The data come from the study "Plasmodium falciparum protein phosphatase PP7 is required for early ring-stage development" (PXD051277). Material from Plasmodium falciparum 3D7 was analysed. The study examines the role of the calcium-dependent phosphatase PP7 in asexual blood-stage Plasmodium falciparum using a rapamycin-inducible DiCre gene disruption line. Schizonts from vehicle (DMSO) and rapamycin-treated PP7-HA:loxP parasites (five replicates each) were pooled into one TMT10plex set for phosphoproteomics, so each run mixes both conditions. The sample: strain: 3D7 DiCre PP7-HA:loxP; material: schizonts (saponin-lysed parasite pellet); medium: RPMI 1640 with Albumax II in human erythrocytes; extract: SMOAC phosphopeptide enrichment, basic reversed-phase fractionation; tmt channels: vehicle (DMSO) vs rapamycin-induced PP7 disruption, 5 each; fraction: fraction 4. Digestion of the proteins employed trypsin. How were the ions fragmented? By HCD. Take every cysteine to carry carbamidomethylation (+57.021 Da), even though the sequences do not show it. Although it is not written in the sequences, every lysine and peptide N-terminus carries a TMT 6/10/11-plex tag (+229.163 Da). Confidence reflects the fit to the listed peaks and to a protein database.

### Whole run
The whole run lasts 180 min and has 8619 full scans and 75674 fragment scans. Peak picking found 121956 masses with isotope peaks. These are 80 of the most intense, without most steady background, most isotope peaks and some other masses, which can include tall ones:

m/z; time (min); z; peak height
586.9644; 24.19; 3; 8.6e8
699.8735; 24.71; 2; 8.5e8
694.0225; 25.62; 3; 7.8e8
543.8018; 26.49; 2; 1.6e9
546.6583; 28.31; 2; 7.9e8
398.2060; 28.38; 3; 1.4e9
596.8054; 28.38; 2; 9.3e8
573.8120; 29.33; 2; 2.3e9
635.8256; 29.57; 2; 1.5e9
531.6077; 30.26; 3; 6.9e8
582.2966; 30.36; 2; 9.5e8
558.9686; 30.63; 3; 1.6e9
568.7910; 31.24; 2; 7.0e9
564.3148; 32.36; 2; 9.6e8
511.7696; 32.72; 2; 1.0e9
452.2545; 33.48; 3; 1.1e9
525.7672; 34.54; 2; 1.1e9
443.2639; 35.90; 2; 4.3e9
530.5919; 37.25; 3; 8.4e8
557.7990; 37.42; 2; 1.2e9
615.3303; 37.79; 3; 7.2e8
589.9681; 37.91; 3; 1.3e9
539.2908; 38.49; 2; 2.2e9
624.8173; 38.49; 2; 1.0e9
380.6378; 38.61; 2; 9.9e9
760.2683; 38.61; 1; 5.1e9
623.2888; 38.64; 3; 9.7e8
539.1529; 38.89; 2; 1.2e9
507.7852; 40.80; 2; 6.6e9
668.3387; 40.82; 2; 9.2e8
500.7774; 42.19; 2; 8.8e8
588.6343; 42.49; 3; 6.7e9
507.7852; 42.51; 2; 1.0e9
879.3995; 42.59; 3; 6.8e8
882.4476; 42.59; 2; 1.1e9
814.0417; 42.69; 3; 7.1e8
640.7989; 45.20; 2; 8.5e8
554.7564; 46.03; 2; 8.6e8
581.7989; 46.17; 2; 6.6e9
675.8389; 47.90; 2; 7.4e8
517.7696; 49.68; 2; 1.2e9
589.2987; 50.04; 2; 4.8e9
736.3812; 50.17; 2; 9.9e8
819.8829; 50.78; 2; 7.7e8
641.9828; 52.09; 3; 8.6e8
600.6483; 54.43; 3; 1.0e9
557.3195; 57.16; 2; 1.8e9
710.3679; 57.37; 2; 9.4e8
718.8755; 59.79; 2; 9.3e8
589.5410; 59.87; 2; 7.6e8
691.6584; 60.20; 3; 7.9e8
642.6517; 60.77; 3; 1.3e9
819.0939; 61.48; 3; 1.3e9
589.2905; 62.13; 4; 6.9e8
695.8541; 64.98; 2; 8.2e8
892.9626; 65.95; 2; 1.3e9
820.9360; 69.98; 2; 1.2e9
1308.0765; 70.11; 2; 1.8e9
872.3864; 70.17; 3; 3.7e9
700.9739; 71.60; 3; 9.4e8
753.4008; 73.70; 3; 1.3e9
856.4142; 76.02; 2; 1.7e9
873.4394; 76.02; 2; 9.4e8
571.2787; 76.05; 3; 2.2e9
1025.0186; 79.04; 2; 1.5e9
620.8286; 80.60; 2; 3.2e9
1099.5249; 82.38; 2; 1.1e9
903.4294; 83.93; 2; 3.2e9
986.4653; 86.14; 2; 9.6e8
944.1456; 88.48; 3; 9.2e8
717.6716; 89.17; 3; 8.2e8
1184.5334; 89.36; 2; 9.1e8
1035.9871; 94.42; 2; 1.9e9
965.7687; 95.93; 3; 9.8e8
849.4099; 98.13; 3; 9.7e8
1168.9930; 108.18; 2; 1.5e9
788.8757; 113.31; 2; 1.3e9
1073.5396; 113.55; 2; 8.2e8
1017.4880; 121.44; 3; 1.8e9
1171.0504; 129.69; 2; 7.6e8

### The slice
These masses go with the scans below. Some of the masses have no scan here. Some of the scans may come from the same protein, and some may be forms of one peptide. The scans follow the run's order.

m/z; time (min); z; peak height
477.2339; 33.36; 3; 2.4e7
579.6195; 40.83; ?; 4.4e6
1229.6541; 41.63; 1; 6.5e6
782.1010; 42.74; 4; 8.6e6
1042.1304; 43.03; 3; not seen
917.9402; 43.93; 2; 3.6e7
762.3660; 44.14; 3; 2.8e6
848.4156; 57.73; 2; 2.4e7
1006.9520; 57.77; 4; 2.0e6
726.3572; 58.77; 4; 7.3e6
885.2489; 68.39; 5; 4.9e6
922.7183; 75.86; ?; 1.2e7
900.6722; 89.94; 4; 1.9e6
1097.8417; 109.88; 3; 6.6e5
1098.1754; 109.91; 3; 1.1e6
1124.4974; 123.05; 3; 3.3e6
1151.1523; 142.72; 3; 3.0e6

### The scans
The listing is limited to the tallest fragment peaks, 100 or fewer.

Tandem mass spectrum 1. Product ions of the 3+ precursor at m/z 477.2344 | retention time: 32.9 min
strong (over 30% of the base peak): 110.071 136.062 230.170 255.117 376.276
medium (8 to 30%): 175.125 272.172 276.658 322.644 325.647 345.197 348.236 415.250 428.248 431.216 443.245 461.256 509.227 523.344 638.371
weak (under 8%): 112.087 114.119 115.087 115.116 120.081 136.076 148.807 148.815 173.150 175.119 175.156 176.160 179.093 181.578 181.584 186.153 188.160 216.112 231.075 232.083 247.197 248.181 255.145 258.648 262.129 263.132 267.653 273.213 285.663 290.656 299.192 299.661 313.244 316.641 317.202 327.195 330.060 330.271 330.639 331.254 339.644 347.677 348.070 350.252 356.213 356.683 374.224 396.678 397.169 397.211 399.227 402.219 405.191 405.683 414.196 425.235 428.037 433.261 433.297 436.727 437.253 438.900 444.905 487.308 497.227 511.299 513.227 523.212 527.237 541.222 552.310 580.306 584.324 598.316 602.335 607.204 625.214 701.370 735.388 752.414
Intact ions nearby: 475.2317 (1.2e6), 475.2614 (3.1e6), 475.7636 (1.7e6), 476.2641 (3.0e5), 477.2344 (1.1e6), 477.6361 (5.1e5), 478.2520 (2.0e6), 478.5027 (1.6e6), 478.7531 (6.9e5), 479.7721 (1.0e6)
Shortlist: {"S[Phospho]GSHNDFK": "65%", "SGS[Phospho]HNDFK": "30%"}
Source protein: Putative E3 ubiquitin-protein ligase protein PFF1365c (PFF1365c, C6KTB7)
Peak annotations (first sequence): 110.07 (imm(H)), 120.08 (imm(F)), 230.17 (intact tag), 290.66 (b4-H3PO4 2+), 330.64 (b4-H2O 2+), 339.64 (b4 2+), 347.68 (b5-H3PO4 2+), 356.21 (b2-H3PO4), 376.28 (y1), 397.17 (b1), 405.19 (b6-H3PO4 2+), 436.73 (y5-NH3 2+), 443.25 (b3-H3PO4), 513.23 (a3), 523.21 (b3-H2O), 523.34 (y2), 541.22 (b3), 580.31 (b4-H3PO4), 638.37 (y3), 735.39 (y4-NH3), 752.41 (y4)

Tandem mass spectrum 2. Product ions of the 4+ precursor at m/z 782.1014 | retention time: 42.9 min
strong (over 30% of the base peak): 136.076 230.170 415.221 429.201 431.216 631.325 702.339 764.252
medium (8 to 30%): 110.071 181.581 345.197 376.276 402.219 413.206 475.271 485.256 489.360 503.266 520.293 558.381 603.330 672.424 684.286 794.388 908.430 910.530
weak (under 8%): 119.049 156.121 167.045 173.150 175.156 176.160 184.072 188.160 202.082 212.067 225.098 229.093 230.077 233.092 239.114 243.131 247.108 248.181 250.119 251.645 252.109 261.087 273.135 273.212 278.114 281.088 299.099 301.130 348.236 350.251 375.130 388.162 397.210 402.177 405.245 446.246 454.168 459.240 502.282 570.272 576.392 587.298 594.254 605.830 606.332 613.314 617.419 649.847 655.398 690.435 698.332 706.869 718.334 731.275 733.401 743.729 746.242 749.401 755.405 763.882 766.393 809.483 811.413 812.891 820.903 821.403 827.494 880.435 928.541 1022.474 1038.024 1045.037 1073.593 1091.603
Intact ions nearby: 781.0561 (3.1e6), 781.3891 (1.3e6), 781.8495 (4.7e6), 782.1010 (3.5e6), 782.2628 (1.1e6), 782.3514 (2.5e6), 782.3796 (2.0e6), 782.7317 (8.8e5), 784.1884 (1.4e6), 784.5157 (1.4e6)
Shortlist: {"DGTQYNNSNYNDNS[Phospho]HYTHNSLK with an M+1 precursor": "55%", "DGTQYNNSNYNDNSHYTHNS[Phospho]LK with an M+1 precursor": "30%", "DGTQYNNSNYNDNSHYT[Phospho]HNSLK with an M+1 precursor": "15%"}
Source protein: Putative E3 ubiquitin-protein ligase protein PFF1365c (PFF1365c, C6KTB7)
Peak annotations (first sequence): 110.07 (imm(H)), 136.08 (imm(Y)), 184.07 (int(NS-H2O)), 202.08 (int(NS)), 229.09 (int(NN)), 230.08 (int(ND)), 230.17 (intact tag), 239.11 (int(TH)), 250.12 (int(YN-CO)), 252.11 (int(HN)), 273.14 (int(HY-CO)), 278.11 (int(YN)), 301.13 (int(HY)), 345.20 (b1), 376.28 (y1), 402.18 (int(HYT)), 402.22 (b2), 405.25 (y5-H2O 2+), 475.27 (a3), 485.26 (b3-H2O), 489.36 (y2), 503.27 (b3), 558.38 (y3-H2O), 576.39 (y3), 603.33 (a4), 605.83 (y8-H2O 2+), 606.33 (y8-H2O 2+ M+1), 613.31 (b4-H2O), 631.33 (b4), 672.42 (y4-H2O), 690.44 (y4), 698.33 (y9 2+), 763.88 (y11-H3PO4 2+), 766.39 (a5), 794.39 (b5), 809.48 (y5-H2O), 820.90 (y12-H3PO4 2+), 821.40 (y12-H3PO4 2+ M+1), 827.49 (y5), 880.44 (a6), 908.43 (b6), 910.53 (y6-H2O), 928.54 (y6), 1022.47 (b7), 1073.59 (y7-H2O), 1091.60 (y7)

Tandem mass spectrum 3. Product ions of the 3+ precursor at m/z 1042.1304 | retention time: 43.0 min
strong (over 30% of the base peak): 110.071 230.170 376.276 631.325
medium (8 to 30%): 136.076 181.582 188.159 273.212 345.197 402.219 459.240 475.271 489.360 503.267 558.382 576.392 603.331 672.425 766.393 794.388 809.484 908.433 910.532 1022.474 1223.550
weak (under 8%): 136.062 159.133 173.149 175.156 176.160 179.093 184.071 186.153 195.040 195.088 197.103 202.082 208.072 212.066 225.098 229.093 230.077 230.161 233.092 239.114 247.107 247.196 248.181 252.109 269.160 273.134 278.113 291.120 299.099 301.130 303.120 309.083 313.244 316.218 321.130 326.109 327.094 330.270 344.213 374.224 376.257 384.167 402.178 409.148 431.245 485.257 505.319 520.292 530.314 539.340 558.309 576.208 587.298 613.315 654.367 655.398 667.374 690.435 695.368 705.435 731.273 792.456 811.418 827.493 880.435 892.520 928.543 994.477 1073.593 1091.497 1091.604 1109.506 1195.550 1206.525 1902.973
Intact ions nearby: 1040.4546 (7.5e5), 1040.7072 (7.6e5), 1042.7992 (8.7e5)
Shortlist: {"DGTQYNNSNYNDNS[Phospho]HYTHNSLK": "80%", "DGTQYNNSNY[Phospho]NDNSHYTHNSLK": "15%"}
Source protein: Putative E3 ubiquitin-protein ligase protein PFF1365c (PFF1365c, C6KTB7)
Peak annotations (first sequence): 110.07 (imm(H)), 136.08 (imm(Y)), 184.07 (int(NS-H2O)), 202.08 (int(NS)), 229.09 (int(NN)), 230.08 (int(ND)), 230.17 (intact tag), 239.11 (int(TH)), 252.11 (int(HN)), 273.13 (int(HY-CO)), 278.11 (int(YN)), 301.13 (int(HY)), 345.20 (b1), 374.22 (a2), 376.28 (y1), 384.17 (int(HYT-H2O)), 402.18 (int(HYT)), 402.22 (b2), 475.27 (a3), 485.26 (b3-H2O), 489.36 (y2), 503.27 (b3), 558.38 (y3-H2O), 576.39 (y3), 603.33 (a4), 613.32 (b4-H2O), 631.33 (b4), 672.43 (y4-H2O), 690.44 (y4), 766.39 (a5), 794.39 (b5), 809.48 (y5-H2O), 827.49 (y5), 880.44 (a6), 908.43 (b6), 910.53 (y6-H2O), 928.54 (y6), 994.48 (a7), 1022.47 (b7), 1073.59 (y7-H2O), 1091.50 (b8-H2O), 1091.60 (y7), 1109.51 (b8), 1195.55 (a9), 1206.53 (b9-NH3), 1223.55 (b9)

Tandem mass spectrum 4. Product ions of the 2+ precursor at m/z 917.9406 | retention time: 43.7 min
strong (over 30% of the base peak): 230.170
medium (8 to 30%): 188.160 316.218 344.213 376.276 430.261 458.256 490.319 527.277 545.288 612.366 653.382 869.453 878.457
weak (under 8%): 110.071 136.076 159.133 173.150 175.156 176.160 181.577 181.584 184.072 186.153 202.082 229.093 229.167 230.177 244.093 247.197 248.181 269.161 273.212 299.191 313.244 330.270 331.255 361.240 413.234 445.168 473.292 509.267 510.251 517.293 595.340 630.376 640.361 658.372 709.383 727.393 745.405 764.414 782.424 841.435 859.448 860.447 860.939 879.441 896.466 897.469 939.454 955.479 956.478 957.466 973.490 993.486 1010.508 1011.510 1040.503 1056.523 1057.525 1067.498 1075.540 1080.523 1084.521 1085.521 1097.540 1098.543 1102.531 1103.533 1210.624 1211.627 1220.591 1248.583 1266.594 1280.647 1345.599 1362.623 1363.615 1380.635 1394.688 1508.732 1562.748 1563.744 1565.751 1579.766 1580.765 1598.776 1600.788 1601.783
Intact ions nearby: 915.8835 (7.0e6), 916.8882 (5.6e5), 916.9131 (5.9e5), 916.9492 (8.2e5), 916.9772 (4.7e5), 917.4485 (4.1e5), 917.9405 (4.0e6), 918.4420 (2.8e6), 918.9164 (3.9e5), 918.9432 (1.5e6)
Shortlist: {"NNS[Phospho]ISNNEYNK": "90%", "NNSIS[Phospho]NNEYNK": "5%"}
Source protein: Putative E3 ubiquitin-protein ligase protein PFF1365c (PFF1365c, C6KTB7)
Peak annotations (first sequence): 136.08 (imm(Y)), 230.17 (intact tag), 316.22 (a1), 344.21 (b1), 376.28 (y1), 430.26 (a2), 445.17 (int(SNNE)), 458.26 (b2), 473.29 (y2-NH3), 490.32 (y2), 527.28 (b3-H3PO4), 640.36 (b4-H3PO4), 653.38 (y3), 727.39 (b5-H3PO4), 764.41 (y4-H2O), 782.42 (y4), 841.44 (b6-H3PO4), 878.46 (y5-H2O), 879.44 (y5-NH3), 896.47 (y5), 897.47 (y5 M+1), 955.48 (b7-H3PO4), 993.49 (y6-NH3), 1010.51 (y6), 1080.52 (y7-NH3), 1084.52 (b8-H3PO4), 1097.54 (y7), 1210.62 (y8)

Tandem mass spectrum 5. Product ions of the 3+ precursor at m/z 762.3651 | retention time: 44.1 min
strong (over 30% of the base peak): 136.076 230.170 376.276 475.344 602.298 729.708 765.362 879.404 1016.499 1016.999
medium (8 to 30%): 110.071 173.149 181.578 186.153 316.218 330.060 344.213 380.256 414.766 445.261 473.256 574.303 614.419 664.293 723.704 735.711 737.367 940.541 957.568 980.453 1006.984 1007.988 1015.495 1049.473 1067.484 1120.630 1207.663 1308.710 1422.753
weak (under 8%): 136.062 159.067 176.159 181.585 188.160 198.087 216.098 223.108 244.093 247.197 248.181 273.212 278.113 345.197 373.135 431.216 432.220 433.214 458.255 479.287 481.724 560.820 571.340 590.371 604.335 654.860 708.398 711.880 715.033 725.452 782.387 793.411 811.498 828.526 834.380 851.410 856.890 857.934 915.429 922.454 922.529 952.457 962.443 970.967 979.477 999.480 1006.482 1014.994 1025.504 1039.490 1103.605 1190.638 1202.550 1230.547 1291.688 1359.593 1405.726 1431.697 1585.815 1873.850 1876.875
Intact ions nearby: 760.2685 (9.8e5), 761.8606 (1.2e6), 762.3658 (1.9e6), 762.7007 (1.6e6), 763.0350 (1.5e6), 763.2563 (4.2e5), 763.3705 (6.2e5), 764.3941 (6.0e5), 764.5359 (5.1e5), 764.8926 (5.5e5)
Shortlist: {"NEEYNTSYES[Phospho]QRVK": "99%"}
Source protein: Putative E3 ubiquitin-protein ligase protein PFF1365c (PFF1365c, C6KTB7)
Peak annotations: 136.08 (imm(Y)), 198.09 (int(NT-H2O)), 216.10 (int(NT)), 230.17 (intact tag), 278.11 (int(YN)), 316.22 (a1), 344.21 (b1), 376.28 (y1), 380.26 (y4 2+), 414.77 (y5-H3PO4 2+), 445.26 (a2), 473.26 (b2), 475.34 (y2), 479.29 (y6-H3PO4 2+), 560.82 (y7-H3PO4 2+), 574.30 (a3), 602.30 (b3), 604.34 (y8-H3PO4 2+), 614.42 (y3-NH3), 654.86 (y9-H3PO4 2+), 711.88 (y10-H3PO4 2+), 729.71 (prec-H3PO4 3+), 737.37 (a4), 765.36 (b4), 793.41 (y11-H3PO4 2+), 828.53 (y5-H3PO4), 851.41 (a5), 856.89 (b12-H3PO4 2+), 857.93 (y12-H3PO4 2+), 879.40 (b5), 922.45 (y13-H3PO4 2+), 952.46 (a6), 957.57 (y6-H3PO4), 962.44 (b6-H2O), 980.45 (b6), 1039.49 (a7), 1049.47 (b7-H2O), 1067.48 (b7), 1120.63 (y7-H3PO4), 1202.55 (a8), 1207.66 (y8-H3PO4), 1230.55 (b8), 1308.71 (y9-H3PO4), 1359.59 (b9), 1422.75 (y10-H3PO4), 1585.82 (y11-H3PO4)

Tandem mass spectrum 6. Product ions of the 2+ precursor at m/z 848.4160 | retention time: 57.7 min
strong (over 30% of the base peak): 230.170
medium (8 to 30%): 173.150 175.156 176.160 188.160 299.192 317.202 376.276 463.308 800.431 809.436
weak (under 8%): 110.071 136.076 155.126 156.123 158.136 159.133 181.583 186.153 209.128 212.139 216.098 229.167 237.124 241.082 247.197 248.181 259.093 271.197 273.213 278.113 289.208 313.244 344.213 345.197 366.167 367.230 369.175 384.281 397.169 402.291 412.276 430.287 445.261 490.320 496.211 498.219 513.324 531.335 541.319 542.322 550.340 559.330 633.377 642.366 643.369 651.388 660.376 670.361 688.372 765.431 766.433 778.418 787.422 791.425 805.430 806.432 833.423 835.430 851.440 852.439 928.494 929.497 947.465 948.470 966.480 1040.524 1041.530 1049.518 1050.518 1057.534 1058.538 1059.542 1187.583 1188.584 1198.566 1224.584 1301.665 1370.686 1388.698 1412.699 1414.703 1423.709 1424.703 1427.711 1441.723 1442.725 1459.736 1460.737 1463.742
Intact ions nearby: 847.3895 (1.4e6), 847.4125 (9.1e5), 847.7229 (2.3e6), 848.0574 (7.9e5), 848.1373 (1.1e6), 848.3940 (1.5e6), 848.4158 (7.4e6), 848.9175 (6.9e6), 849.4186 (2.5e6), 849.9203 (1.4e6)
Shortlist: {"S[Phospho]IEEYNTSSK": "99%"}
Source protein: Putative E3 ubiquitin-protein ligase protein PFF1365c (PFF1365c, C6KTB7)
Peak annotations: 136.08 (imm(Y)), 230.17 (intact tag), 369.18 (a1), 376.28 (y1), 397.17 (b1), 412.28 (b2-H3PO4), 463.31 (y2), 541.32 (b3-H3PO4), 550.34 (y3), 633.38 (y4-H2O), 651.39 (y4), 670.36 (b4-H3PO4), 765.43 (y5), 833.42 (b5-H3PO4), 928.49 (y6), 947.47 (b6-H3PO4), 1057.53 (y7)

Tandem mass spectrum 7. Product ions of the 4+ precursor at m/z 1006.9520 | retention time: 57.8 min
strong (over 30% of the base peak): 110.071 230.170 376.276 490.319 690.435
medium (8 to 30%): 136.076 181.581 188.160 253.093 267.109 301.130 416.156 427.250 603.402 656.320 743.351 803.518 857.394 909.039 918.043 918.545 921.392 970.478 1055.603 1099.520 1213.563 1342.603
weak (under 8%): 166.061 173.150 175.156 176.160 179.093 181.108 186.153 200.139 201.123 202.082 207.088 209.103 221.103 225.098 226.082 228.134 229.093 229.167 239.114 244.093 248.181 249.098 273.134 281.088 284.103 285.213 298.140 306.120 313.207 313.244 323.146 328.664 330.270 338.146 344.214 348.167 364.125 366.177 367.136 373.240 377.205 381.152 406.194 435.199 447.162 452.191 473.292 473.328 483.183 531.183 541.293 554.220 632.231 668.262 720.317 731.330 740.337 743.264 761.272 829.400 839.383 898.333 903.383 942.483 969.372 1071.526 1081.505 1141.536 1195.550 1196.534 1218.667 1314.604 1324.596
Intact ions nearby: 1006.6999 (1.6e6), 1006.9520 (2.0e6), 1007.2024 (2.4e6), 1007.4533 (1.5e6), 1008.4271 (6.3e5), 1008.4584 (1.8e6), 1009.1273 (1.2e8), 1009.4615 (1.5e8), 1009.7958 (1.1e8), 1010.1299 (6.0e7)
Shortlist: {"M[Oxidation]NNDSNLENEHS[Phospho]SNNINAHETDYHDISINK with an M+1 precursor": "30%", "M[Oxidation]NNDSNLENEHSS[Phospho]NNINAHETDYHDISINK with an M+1 precursor": "30%", "M[Oxidation]NNDSNLENEHSSNNINAHET[Phospho]DYHDISINK with an M+1 precursor": "15%", "M[Oxidation]NNDS[Phospho]NLENEHSSNNINAHETDYHDISINK with an M+1 precursor": "10%", "other": "15%"}
Source protein: Putative E3 ubiquitin-protein ligase protein PFF1365c (PFF1365c, C6KTB7)
Peak annotations (first sequence): 110.07 (imm(H)), 136.08 (imm(Y)), 230.17 (intact tag), 323.15 (int(NAH)), 338.15 (int(AHE)), 366.18 (int(HDI)), 376.28 (y1), 377.21 (b1), 381.15 (int(NEH)), 416.16 (int(DYH)), 427.25 (b2-CH4SO), 452.19 (int(NAHE)), 473.29 (y2-NH3), 483.18 (int(HETD)), 490.32 (y2), 531.18 (int(DYHD)), 541.29 (b3-CH4SO), 603.40 (y3), 656.32 (b4-CH4SO), 690.44 (y4), 720.32 (b4), 743.35 (b5-CH4SO), 803.52 (y5), 857.39 (b6-CH4SO), 903.38 (b6-H2O), 918.55 (y6), 921.39 (b6), 970.48 (b7-CH4SO), 1055.60 (y7), 1099.52 (b8-CH4SO), 1213.56 (b9-CH4SO), 1218.67 (y8), 1342.60 (b10-CH4SO)

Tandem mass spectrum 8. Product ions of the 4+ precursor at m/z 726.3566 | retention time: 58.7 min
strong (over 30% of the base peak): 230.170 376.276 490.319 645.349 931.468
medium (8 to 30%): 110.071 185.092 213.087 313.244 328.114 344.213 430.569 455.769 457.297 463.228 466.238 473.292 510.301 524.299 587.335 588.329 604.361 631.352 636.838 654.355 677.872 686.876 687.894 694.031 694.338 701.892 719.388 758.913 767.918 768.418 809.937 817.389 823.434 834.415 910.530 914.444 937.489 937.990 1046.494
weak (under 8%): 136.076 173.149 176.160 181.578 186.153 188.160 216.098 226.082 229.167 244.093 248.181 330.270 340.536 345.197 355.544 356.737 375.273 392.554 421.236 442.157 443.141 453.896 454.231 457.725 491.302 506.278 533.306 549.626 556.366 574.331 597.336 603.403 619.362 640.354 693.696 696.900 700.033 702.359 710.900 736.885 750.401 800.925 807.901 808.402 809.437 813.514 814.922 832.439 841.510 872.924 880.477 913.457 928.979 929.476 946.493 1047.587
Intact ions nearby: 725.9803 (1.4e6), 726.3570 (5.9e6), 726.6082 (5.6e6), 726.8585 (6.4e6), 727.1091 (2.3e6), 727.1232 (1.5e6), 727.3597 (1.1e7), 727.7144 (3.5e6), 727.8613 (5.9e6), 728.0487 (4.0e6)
Shortlist: {"NLVRES[Phospho]HQNINEIDPDDNNK": "99%"}
Source protein: Putative E3 ubiquitin-protein ligase protein PFF1365c (PFF1365c, C6KTB7)
Peak annotations: 110.07 (imm(H)), 185.09 (int(DP-CO)), 213.09 (int(DP)), 216.10 (int(NE-CO)), 226.08 (int(NE-H2O)), 230.17 (intact tag), 244.09 (int(NE)), 328.11 (int(DPD)), 344.21 (b1), 356.74 (b4 2+), 376.28 (y1), 442.16 (int(PDDN)), 443.14 (int(DPDD)), 455.77 (b6-H3PO4 2+), 457.30 (b2), 457.73 (y6-NH3 2+), 463.23 (b9 3+), 466.24 (y6 2+), 473.29 (y2-NH3), 490.32 (y2), 524.30 (b7-H3PO4 2+), 556.37 (b3), 587.34 (y3-NH3), 588.33 (b8-H3PO4 2+), 604.36 (y3), 645.35 (b9-H3PO4 2+), 694.34 (b9 2+), 701.89 (b10-H3PO4 2+), 702.36 (y4-NH3), 719.39 (y4), 758.91 (b11-H3PO4 2+), 807.90 (b11 2+), 808.40 (b11 2+ M+1), 813.51 (a5), 817.39 (y5-NH3), 823.43 (b12-H3PO4 2+), 834.42 (y5), 841.51 (b5), 910.53 (b6-H3PO4), 913.46 (y6-H2O), 914.44 (y6-NH3), 931.47 (y6), 937.49 (b14-H3PO4 2+), 937.99 (b14-H3PO4 2+ M+1), 1046.49 (y7), 1047.59 (b7-H3PO4)

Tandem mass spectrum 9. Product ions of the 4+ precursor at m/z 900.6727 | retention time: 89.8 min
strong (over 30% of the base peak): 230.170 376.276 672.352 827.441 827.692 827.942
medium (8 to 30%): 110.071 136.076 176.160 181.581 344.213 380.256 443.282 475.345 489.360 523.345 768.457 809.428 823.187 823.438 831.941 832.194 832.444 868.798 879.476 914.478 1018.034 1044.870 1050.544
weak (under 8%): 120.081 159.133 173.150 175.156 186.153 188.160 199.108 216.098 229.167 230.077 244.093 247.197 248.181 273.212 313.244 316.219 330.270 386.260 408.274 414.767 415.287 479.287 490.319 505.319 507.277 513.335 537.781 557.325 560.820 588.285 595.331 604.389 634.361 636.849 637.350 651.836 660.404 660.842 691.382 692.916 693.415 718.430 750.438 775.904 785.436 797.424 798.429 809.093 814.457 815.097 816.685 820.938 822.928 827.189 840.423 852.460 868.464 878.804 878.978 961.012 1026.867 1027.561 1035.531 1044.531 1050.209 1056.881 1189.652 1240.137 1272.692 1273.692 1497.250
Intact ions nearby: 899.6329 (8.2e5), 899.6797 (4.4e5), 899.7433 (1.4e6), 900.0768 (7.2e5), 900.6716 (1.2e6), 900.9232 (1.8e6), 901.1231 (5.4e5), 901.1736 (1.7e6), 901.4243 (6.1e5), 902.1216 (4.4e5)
Shortlist: {"NVNDIEIKNEEY[Phospho]NTS[Phospho]YES[Phospho]QRVK": "35%", "NVNDIEIKNEEYNT[Phospho]S[Phospho]YES[Phospho]QRVK": "25%", "NVNDIEIKNEEY[Phospho]NT[Phospho]SYES[Phospho]QRVK": "20%", "NVNDIEIKNEEYNTS[Phospho]Y[Phospho]ES[Phospho]QRVK": "5%", "other": "15%"}
Source protein: Putative E3 ubiquitin-protein ligase protein PFF1365c (PFF1365c, C6KTB7)
Peak annotations (first sequence): 136.08 (imm(Y)), 230.17 (intact tag), 316.22 (a1), 344.21 (b1), 376.28 (y1), 380.26 (y4 2+), 414.77 (y5-H3PO4 2+), 415.29 (a2), 443.28 (b2), 475.35 (y2), 479.29 (y6-H3PO4 2+), 557.33 (b3), 560.82 (y7-H3PO4 2+), 672.35 (b4), 692.92 (b8 2+), 693.42 (b8 2+ M+1), 785.44 (b5), 814.46 (b10 2+), 878.98 (b11 2+), 914.48 (b6), 1027.56 (b7)

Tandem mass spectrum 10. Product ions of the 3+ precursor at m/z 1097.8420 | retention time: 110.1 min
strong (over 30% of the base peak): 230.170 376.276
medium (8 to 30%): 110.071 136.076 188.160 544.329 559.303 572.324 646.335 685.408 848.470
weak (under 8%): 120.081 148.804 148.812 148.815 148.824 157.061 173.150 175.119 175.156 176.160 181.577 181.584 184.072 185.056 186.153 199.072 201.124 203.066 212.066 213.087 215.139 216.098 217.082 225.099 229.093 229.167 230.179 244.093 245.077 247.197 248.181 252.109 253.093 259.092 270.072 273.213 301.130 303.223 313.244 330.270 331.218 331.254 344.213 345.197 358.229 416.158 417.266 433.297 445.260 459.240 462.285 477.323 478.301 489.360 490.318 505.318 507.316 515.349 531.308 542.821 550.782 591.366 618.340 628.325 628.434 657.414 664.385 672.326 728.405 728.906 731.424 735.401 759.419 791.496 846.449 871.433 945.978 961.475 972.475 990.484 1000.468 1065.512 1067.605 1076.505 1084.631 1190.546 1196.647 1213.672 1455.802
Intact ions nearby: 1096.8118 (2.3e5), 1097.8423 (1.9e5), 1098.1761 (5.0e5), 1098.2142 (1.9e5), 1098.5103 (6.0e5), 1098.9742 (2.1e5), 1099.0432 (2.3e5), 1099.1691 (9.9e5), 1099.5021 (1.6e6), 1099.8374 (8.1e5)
Shortlist: {"TNNSLSDDNNY[Phospho]SSDELEEFYLRK": "45%", "TNNSLSDDNNYS[Phospho]SDELEEFYLRK": "30%", "TNNSLSDDNNYSS[Phospho]DELEEFYLRK": "25%"}
Source protein: Putative E3 ubiquitin-protein ligase protein PFF1365c (PFF1365c, C6KTB7)
Peak annotations (first sequence): 120.08 (imm(F)), 136.08 (imm(Y)), 230.17 (intact tag), 303.22 (a1), 331.22 (b1), 376.28 (y1), 417.27 (a2), 445.26 (b2), 478.30 (y5 2+), 515.35 (y2-NH3), 531.31 (a3), 542.82 (y6 2+), 559.30 (b3), 618.34 (a4), 628.33 (b4-H2O), 628.43 (y3-NH3), 646.34 (b4), 728.41 (y9 2+), 728.91 (y9 2+ M+1), 731.42 (a5), 759.42 (b5), 791.50 (y4-NH3), 846.45 (b6), 961.48 (b7), 1067.61 (y6-NH3), 1076.51 (b8), 1084.63 (y6), 1190.55 (b9), 1196.65 (y7-NH3), 1213.67 (y7), 1455.80 (y9)

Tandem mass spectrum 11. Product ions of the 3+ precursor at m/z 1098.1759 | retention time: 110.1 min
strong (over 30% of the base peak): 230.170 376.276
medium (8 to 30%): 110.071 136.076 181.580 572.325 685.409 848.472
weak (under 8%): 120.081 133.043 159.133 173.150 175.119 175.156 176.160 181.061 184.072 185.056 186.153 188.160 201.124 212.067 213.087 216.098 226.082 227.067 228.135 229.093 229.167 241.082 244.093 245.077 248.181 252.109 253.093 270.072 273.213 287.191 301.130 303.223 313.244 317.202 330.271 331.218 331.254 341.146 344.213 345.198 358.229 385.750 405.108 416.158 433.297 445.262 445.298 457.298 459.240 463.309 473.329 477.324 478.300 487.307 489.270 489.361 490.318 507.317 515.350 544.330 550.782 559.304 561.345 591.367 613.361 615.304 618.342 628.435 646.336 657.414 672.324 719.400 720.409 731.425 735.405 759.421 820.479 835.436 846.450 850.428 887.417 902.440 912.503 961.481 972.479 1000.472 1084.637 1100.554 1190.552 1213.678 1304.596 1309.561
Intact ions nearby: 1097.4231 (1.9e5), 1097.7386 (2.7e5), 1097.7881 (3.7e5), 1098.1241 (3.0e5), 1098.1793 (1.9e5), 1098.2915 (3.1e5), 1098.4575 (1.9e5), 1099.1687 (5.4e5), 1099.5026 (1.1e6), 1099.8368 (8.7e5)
Shortlist: {"TNNSLSDDNNYS[Phospho]SDELEEFYLRK with an M+1 precursor": "40%", "TNNSLSDDNNYSS[Phospho]DELEEFYLRK with an M+1 precursor": "40%", "TNNSLSDDNNY[Phospho]SSDELEEFYLRK with an M+1 precursor": "20%"}
Source protein: Putative E3 ubiquitin-protein ligase protein PFF1365c (PFF1365c, C6KTB7)
Peak annotations (first sequence): 120.08 (imm(F)), 136.08 (imm(Y)), 230.17 (intact tag), 303.22 (a1), 331.22 (b1), 376.28 (y1), 445.26 (b2), 478.30 (y5 2+), 515.35 (y2-NH3), 559.30 (b3), 618.34 (a4), 628.44 (y3-NH3), 646.34 (b4), 719.40 (y9-H2O 2+), 731.43 (a5), 759.42 (b5), 846.45 (b6), 961.48 (b7), 1084.64 (y6), 1190.55 (b9), 1213.68 (y7), 1304.60 (b10)

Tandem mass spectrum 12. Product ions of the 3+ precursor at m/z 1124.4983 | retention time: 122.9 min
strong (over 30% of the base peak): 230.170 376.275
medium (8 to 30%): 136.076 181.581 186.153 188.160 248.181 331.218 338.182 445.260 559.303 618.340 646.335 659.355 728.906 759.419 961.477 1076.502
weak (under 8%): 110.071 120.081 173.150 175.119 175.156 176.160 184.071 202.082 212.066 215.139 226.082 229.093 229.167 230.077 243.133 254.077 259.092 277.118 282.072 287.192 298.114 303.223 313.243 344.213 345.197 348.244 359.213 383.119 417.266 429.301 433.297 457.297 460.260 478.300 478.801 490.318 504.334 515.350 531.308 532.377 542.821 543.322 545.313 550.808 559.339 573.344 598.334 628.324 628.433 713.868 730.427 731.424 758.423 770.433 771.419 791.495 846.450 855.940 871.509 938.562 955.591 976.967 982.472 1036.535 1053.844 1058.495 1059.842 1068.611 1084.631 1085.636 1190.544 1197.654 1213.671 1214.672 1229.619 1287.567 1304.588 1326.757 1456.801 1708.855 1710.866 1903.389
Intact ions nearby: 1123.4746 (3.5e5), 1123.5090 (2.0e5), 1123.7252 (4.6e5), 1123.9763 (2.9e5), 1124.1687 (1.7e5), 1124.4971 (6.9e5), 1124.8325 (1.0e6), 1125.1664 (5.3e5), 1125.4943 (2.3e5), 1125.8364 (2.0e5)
Shortlist: {"TNNSLSDDNNYS[Phospho]S[Phospho]DELEEFYLRK": "55%", "TNNSLSDDNNY[Phospho]S[Phospho]SDELEEFYLRK": "25%", "TNNSLSDDNNY[Phospho]SS[Phospho]DELEEFYLRK": "20%"}
Source protein: Putative E3 ubiquitin-protein ligase protein PFF1365c (PFF1365c, C6KTB7)
Peak annotations (first sequence): 120.08 (imm(F)), 136.08 (imm(Y)), 230.17 (intact tag), 303.22 (a1), 331.22 (b1), 376.28 (y1), 417.27 (a2), 445.26 (b2), 478.30 (y5 2+), 478.80 (y5 2+ M+1), 515.35 (y2-NH3), 531.31 (a3), 532.38 (y2), 542.82 (y6 2+), 559.30 (b3), 598.33 (y7-H2O 2+), 618.34 (a4), 628.32 (b4-H2O), 628.43 (y3-NH3), 646.34 (b4), 731.42 (a5), 759.42 (b5), 791.50 (y4-NH3), 846.45 (b6), 938.56 (y5-NH3), 955.59 (y5), 961.48 (b7), 1058.50 (b8-H2O), 1076.50 (b8), 1084.63 (y6), 1085.64 (y6 M+1), 1190.54 (b9), 1213.67 (y7), 1214.67 (y7 M+1), 1287.57 (b10-NH3), 1304.59 (b10), 1326.76 (y8)

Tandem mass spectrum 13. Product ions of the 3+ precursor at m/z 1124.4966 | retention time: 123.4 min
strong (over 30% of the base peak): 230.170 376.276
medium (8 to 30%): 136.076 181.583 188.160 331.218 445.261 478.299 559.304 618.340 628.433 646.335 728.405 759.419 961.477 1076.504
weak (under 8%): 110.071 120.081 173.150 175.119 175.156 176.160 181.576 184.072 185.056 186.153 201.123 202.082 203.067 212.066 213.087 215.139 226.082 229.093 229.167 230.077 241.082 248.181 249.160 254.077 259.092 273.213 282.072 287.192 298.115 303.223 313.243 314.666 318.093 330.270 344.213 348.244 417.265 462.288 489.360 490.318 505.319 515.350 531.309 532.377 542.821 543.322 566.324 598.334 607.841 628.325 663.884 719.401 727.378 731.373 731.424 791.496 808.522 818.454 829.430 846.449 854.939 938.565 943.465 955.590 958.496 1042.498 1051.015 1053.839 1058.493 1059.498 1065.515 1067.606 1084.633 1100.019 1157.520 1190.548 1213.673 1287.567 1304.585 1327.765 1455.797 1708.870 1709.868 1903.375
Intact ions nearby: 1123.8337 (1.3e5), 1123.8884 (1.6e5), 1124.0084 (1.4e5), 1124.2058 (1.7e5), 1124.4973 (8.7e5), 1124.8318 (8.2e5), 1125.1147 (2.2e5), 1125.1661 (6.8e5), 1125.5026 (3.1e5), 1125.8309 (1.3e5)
Shortlist: {"TNNSLSDDNNY[Phospho]S[Phospho]SDELEEFYLRK": "50%", "TNNSLSDDNNYS[Phospho]S[Phospho]DELEEFYLRK": "35%", "TNNSLSDDNNY[Phospho]SS[Phospho]DELEEFYLRK": "15%"}
Source protein: Putative E3 ubiquitin-protein ligase protein PFF1365c (PFF1365c, C6KTB7)
Peak annotations (first sequence): 120.08 (imm(F)), 136.08 (imm(Y)), 184.07 (int(NS-H2O)), 185.06 (int(SD-H2O)), 201.12 (int(SL)), 202.08 (int(NS)), 203.07 (int(SD)), 229.09 (int(NN)), 230.08 (int(DN)), 230.17 (intact tag), 241.08 (int(EE-H2O)), 259.09 (int(EE)), 303.22 (a1), 318.09 (int(SDD)), 331.22 (b1), 376.28 (y1), 417.27 (a2), 445.26 (b2), 478.30 (y5 2+), 515.35 (y2-NH3), 531.31 (a3), 532.38 (y2), 542.82 (y6 2+), 543.32 (y6 2+ M+1), 559.30 (b3), 598.33 (y7-H2O 2+), 618.34 (a4), 628.33 (b4-H2O), 628.43 (y3-NH3), 646.34 (b4), 663.88 (y8 2+), 719.40 (y9-H2O 2+), 728.41 (y9 2+), 731.42 (a5), 759.42 (b5), 791.50 (y4-NH3), 808.52 (y4), 818.45 (a6), 829.43 (y11 2+), 846.45 (b6), 938.57 (y5-NH3), 943.47 (b7-H2O), 955.59 (y5), 961.48 (b7), 1058.49 (b8-H2O), 1067.61 (y6-NH3), 1076.50 (b8), 1084.63 (y6), 1190.55 (b9), 1213.67 (y7), 1287.57 (b10-NH3), 1304.59 (b10), 1455.80 (y9)

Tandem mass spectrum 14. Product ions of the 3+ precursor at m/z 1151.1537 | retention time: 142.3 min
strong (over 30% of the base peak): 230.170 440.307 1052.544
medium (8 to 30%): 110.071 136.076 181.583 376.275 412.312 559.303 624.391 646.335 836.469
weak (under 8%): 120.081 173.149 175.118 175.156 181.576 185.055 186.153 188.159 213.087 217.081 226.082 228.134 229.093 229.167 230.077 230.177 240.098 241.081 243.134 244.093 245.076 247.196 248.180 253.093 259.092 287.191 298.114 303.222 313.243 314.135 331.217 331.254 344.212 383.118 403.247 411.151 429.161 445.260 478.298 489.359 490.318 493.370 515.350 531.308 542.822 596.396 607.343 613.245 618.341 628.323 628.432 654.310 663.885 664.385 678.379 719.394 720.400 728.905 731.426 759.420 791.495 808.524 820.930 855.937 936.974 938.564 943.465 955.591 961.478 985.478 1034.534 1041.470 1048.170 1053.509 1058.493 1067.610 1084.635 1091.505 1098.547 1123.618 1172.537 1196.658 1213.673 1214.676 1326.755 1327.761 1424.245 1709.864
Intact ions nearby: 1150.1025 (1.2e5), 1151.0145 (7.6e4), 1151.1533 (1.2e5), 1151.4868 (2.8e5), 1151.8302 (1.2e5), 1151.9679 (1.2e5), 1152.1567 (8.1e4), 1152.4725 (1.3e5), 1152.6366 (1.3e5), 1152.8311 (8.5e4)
Shortlist: {"TNNSLS[Phospho]DDNNY[Phospho]SS[Phospho]DELEEFYLRK": "35%", "TNNSLS[Phospho]DDNNY[Phospho]S[Phospho]SDELEEFYLRK": "30%", "TNNSLS[Phospho]DDNNYS[Phospho]S[Phospho]DELEEFYLRK": "30%"}
Source protein: Putative E3 ubiquitin-protein ligase protein PFF1365c (PFF1365c, C6KTB7)
Peak annotations (first sequence): 120.08 (imm(F)), 136.08 (imm(Y)), 230.17 (intact tag), 303.22 (a1), 331.22 (b1), 376.28 (y1), 445.26 (b2), 478.30 (y5 2+), 515.35 (y2-NH3), 531.31 (a3), 542.82 (y6 2+), 559.30 (b3), 607.34 (y7 2+), 618.34 (a4), 628.32 (b4-H2O), 628.43 (y3-NH3), 646.34 (b4), 663.89 (y8 2+), 664.39 (y8 2+ M+1), 719.39 (y9-H2O 2+), 731.43 (a5), 759.42 (b5), 791.50 (y4-NH3), 808.52 (y4), 938.56 (y5-NH3), 943.47 (b7-H3PO4), 955.59 (y5), 1058.49 (b8-H3PO4), 1067.61 (y6-NH3), 1084.64 (y6), 1172.54 (b9-H3PO4), 1196.66 (y7-NH3), 1213.67 (y7), 1214.68 (y7 M+1), 1326.76 (y8), 1327.76 (y8 M+1)

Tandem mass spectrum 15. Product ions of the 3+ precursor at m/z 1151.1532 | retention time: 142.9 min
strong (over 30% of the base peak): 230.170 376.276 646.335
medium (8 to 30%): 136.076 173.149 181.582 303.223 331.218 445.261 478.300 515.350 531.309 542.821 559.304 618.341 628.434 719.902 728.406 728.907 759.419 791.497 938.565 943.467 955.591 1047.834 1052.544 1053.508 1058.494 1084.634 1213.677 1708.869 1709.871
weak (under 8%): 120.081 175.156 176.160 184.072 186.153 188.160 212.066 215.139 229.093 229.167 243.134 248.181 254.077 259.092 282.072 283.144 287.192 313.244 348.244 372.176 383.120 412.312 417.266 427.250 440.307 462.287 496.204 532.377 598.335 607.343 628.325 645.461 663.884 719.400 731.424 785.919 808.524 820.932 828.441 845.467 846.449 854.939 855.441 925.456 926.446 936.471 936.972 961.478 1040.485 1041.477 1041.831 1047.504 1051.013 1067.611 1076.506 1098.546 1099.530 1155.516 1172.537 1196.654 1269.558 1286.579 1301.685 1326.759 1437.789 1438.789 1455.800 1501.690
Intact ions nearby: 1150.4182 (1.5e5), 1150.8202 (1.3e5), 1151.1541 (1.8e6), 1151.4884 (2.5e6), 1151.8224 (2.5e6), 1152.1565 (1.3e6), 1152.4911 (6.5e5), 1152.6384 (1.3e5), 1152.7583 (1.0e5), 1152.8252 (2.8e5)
Shortlist: {"TNNSLSDDNNY[Phospho]S[Phospho]S[Phospho]DELEEFYLRK": "60%", "TNNSLS[Phospho]DDNNY[Phospho]S[Phospho]SDELEEFYLRK": "10%", "TNNSLS[Phospho]DDNNYS[Phospho]S[Phospho]DELEEFYLRK": "5%", "TNNSLS[Phospho]DDNNY[Phospho]SS[Phospho]DELEEFYLRK": "5%", "other": "20%"}
Source protein: Putative E3 ubiquitin-protein ligase protein PFF1365c (PFF1365c, C6KTB7), if the peptide is right
Peak annotations (first sequence): 120.08 (imm(F)), 136.08 (imm(Y)), 215.14 (int(EL-CO)), 229.09 (int(NN)), 230.17 (intact tag), 243.13 (int(EL)), 259.09 (int(EE)), 303.22 (a1), 331.22 (b1), 372.18 (int(ELE)), 376.28 (y1), 417.27 (a2), 427.25 (b2-H2O), 445.26 (b2), 478.30 (y5 2+), 515.35 (y2-NH3), 531.31 (a3), 532.38 (y2), 542.82 (y6 2+), 559.30 (b3), 598.34 (y7-H2O 2+), 607.34 (y7 2+), 618.34 (a4), 628.33 (b4-H2O), 628.43 (y3-NH3), 645.46 (y3), 646.34 (b4), 663.88 (y8 2+), 719.40 (y9-H2O 2+), 719.90 (y9-H2O 2+ M+1), 728.41 (y9 2+), 728.91 (y9 2+ M+1), 731.42 (a5), 759.42 (b5), 785.92 (y10 2+), 791.50 (y4-NH3), 808.52 (y4), 828.44 (b6-H2O), 846.45 (b6), 938.57 (y5-NH3), 943.47 (b7-H2O), 955.59 (y5), 961.48 (b7), 1058.49 (b8-H2O), 1067.61 (y6-NH3), 1076.51 (b8), 1084.63 (y6), 1172.54 (b9-H2O), 1196.65 (y7-NH3), 1213.68 (y7), 1286.58 (b10-H2O), 1326.76 (y8), 1437.79 (y9-H2O), 1438.79 (y9-NH3), 1455.80 (y9)

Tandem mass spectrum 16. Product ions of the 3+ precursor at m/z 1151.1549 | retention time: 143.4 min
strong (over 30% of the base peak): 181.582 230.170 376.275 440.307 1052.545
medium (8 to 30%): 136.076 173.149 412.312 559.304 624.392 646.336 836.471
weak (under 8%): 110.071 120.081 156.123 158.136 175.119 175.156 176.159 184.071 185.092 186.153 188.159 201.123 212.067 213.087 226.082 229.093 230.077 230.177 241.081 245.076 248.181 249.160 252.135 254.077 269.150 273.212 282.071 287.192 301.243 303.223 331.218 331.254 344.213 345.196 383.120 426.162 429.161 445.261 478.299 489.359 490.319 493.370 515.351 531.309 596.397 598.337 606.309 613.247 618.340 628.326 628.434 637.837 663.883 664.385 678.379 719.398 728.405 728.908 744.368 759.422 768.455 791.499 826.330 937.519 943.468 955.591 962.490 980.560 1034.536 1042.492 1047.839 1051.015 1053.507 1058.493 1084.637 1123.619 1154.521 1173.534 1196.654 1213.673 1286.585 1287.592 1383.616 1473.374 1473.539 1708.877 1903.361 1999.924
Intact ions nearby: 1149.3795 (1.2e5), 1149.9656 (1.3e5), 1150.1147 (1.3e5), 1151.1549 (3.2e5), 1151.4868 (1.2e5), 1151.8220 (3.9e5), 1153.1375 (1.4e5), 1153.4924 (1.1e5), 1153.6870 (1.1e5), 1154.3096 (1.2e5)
Shortlist: {"TNNSLS[Phospho]DDNNYS[Phospho]S[Phospho]DELEEFYLRK": "35%", "TNNSLS[Phospho]DDNNY[Phospho]SS[Phospho]DELEEFYLRK": "35%", "TNNSLS[Phospho]DDNNY[Phospho]S[Phospho]SDELEEFYLRK": "30%"}
Source protein: Putative E3 ubiquitin-protein ligase protein PFF1365c (PFF1365c, C6KTB7)
Peak annotations (first sequence): 120.08 (imm(F)), 136.08 (imm(Y)), 230.17 (intact tag), 303.22 (a1), 331.22 (b1), 376.28 (y1), 445.26 (b2), 478.30 (y5 2+), 515.35 (y2-NH3), 531.31 (a3), 559.30 (b3), 598.34 (y7-H2O 2+), 618.34 (a4), 628.33 (b4-H2O), 628.43 (y3-NH3), 646.34 (b4), 663.88 (y8 2+), 664.39 (y8 2+ M+1), 719.40 (y9-H2O 2+), 728.41 (y9 2+), 728.91 (y9 2+ M+1), 759.42 (b5), 791.50 (y4-NH3), 943.47 (b7-H3PO4), 955.59 (y5), 1058.49 (b8-H3PO4), 1084.64 (y6), 1196.65 (y7-NH3), 1213.67 (y7), 1286.59 (b10-H3PO4), 1287.59 (b10-H3PO4 M+1)

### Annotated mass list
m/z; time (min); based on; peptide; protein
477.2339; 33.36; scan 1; S[Phospho]GSHNDFK (site uncertain); PFF1365c
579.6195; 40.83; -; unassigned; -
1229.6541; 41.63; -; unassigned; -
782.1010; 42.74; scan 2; DGTQYNNSNYNDNS[Phospho]HYTHNSLK with an M+1 precursor (site uncertain); PFF1365c
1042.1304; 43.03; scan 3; DGTQYNNSNYNDNS[Phospho]HYTHNSLK (site uncertain); PFF1365c
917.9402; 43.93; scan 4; NNS[Phospho]ISNNEYNK (site uncertain); PFF1365c
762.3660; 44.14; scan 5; NEEYNTSYES[Phospho]QRVK; PFF1365c
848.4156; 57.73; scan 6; S[Phospho]IEEYNTSSK; PFF1365c
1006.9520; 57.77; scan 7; M[Oxidation]NNDSNLENEHS[Phospho]SNNINAHETDYHDISINK with an M+1 precursor (site uncertain); PFF1365c
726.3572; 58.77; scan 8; NLVRES[Phospho]HQNINEIDPDDNNK; PFF1365c
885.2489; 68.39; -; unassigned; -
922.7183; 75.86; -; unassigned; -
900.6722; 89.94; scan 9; NVNDIEIKNEEY[Phospho]NTS[Phospho]YES[Phospho]QRVK (site uncertain); PFF1365c
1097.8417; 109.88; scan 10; TNNSLSDDNNY[Phospho]SSDELEEFYLRK (site uncertain); PFF1365c
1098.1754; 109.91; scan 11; TNNSLSDDNNYS[Phospho]SDELEEFYLRK with an M+1 precursor (site uncertain); PFF1365c
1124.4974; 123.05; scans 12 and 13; TNNSLSDDNNYS[Phospho]S[Phospho]DELEEFYLRK (site uncertain); PFF1365c
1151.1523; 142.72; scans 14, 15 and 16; TNNSLSDDNNY[Phospho]S[Phospho]S[Phospho]DELEEFYLRK (uncertain); PFF1365c, if the peptide is right

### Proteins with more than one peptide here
- Scans 1, 2, 3, 4, 5, 6, 7, 8, 9, 10, 11, 12, 13, 14 and 16: 9 peptides of Putative E3 ubiquitin-protein ligase protein PFF1365c (PFF1365c, C6KTB7). These scans cover residues 166-187, 1216-1237, 1528-1538, 1661-1683, 2010-2039, 2239-2248 and 2277-2304 of its 10287 residues. Scan 15 may belong here too.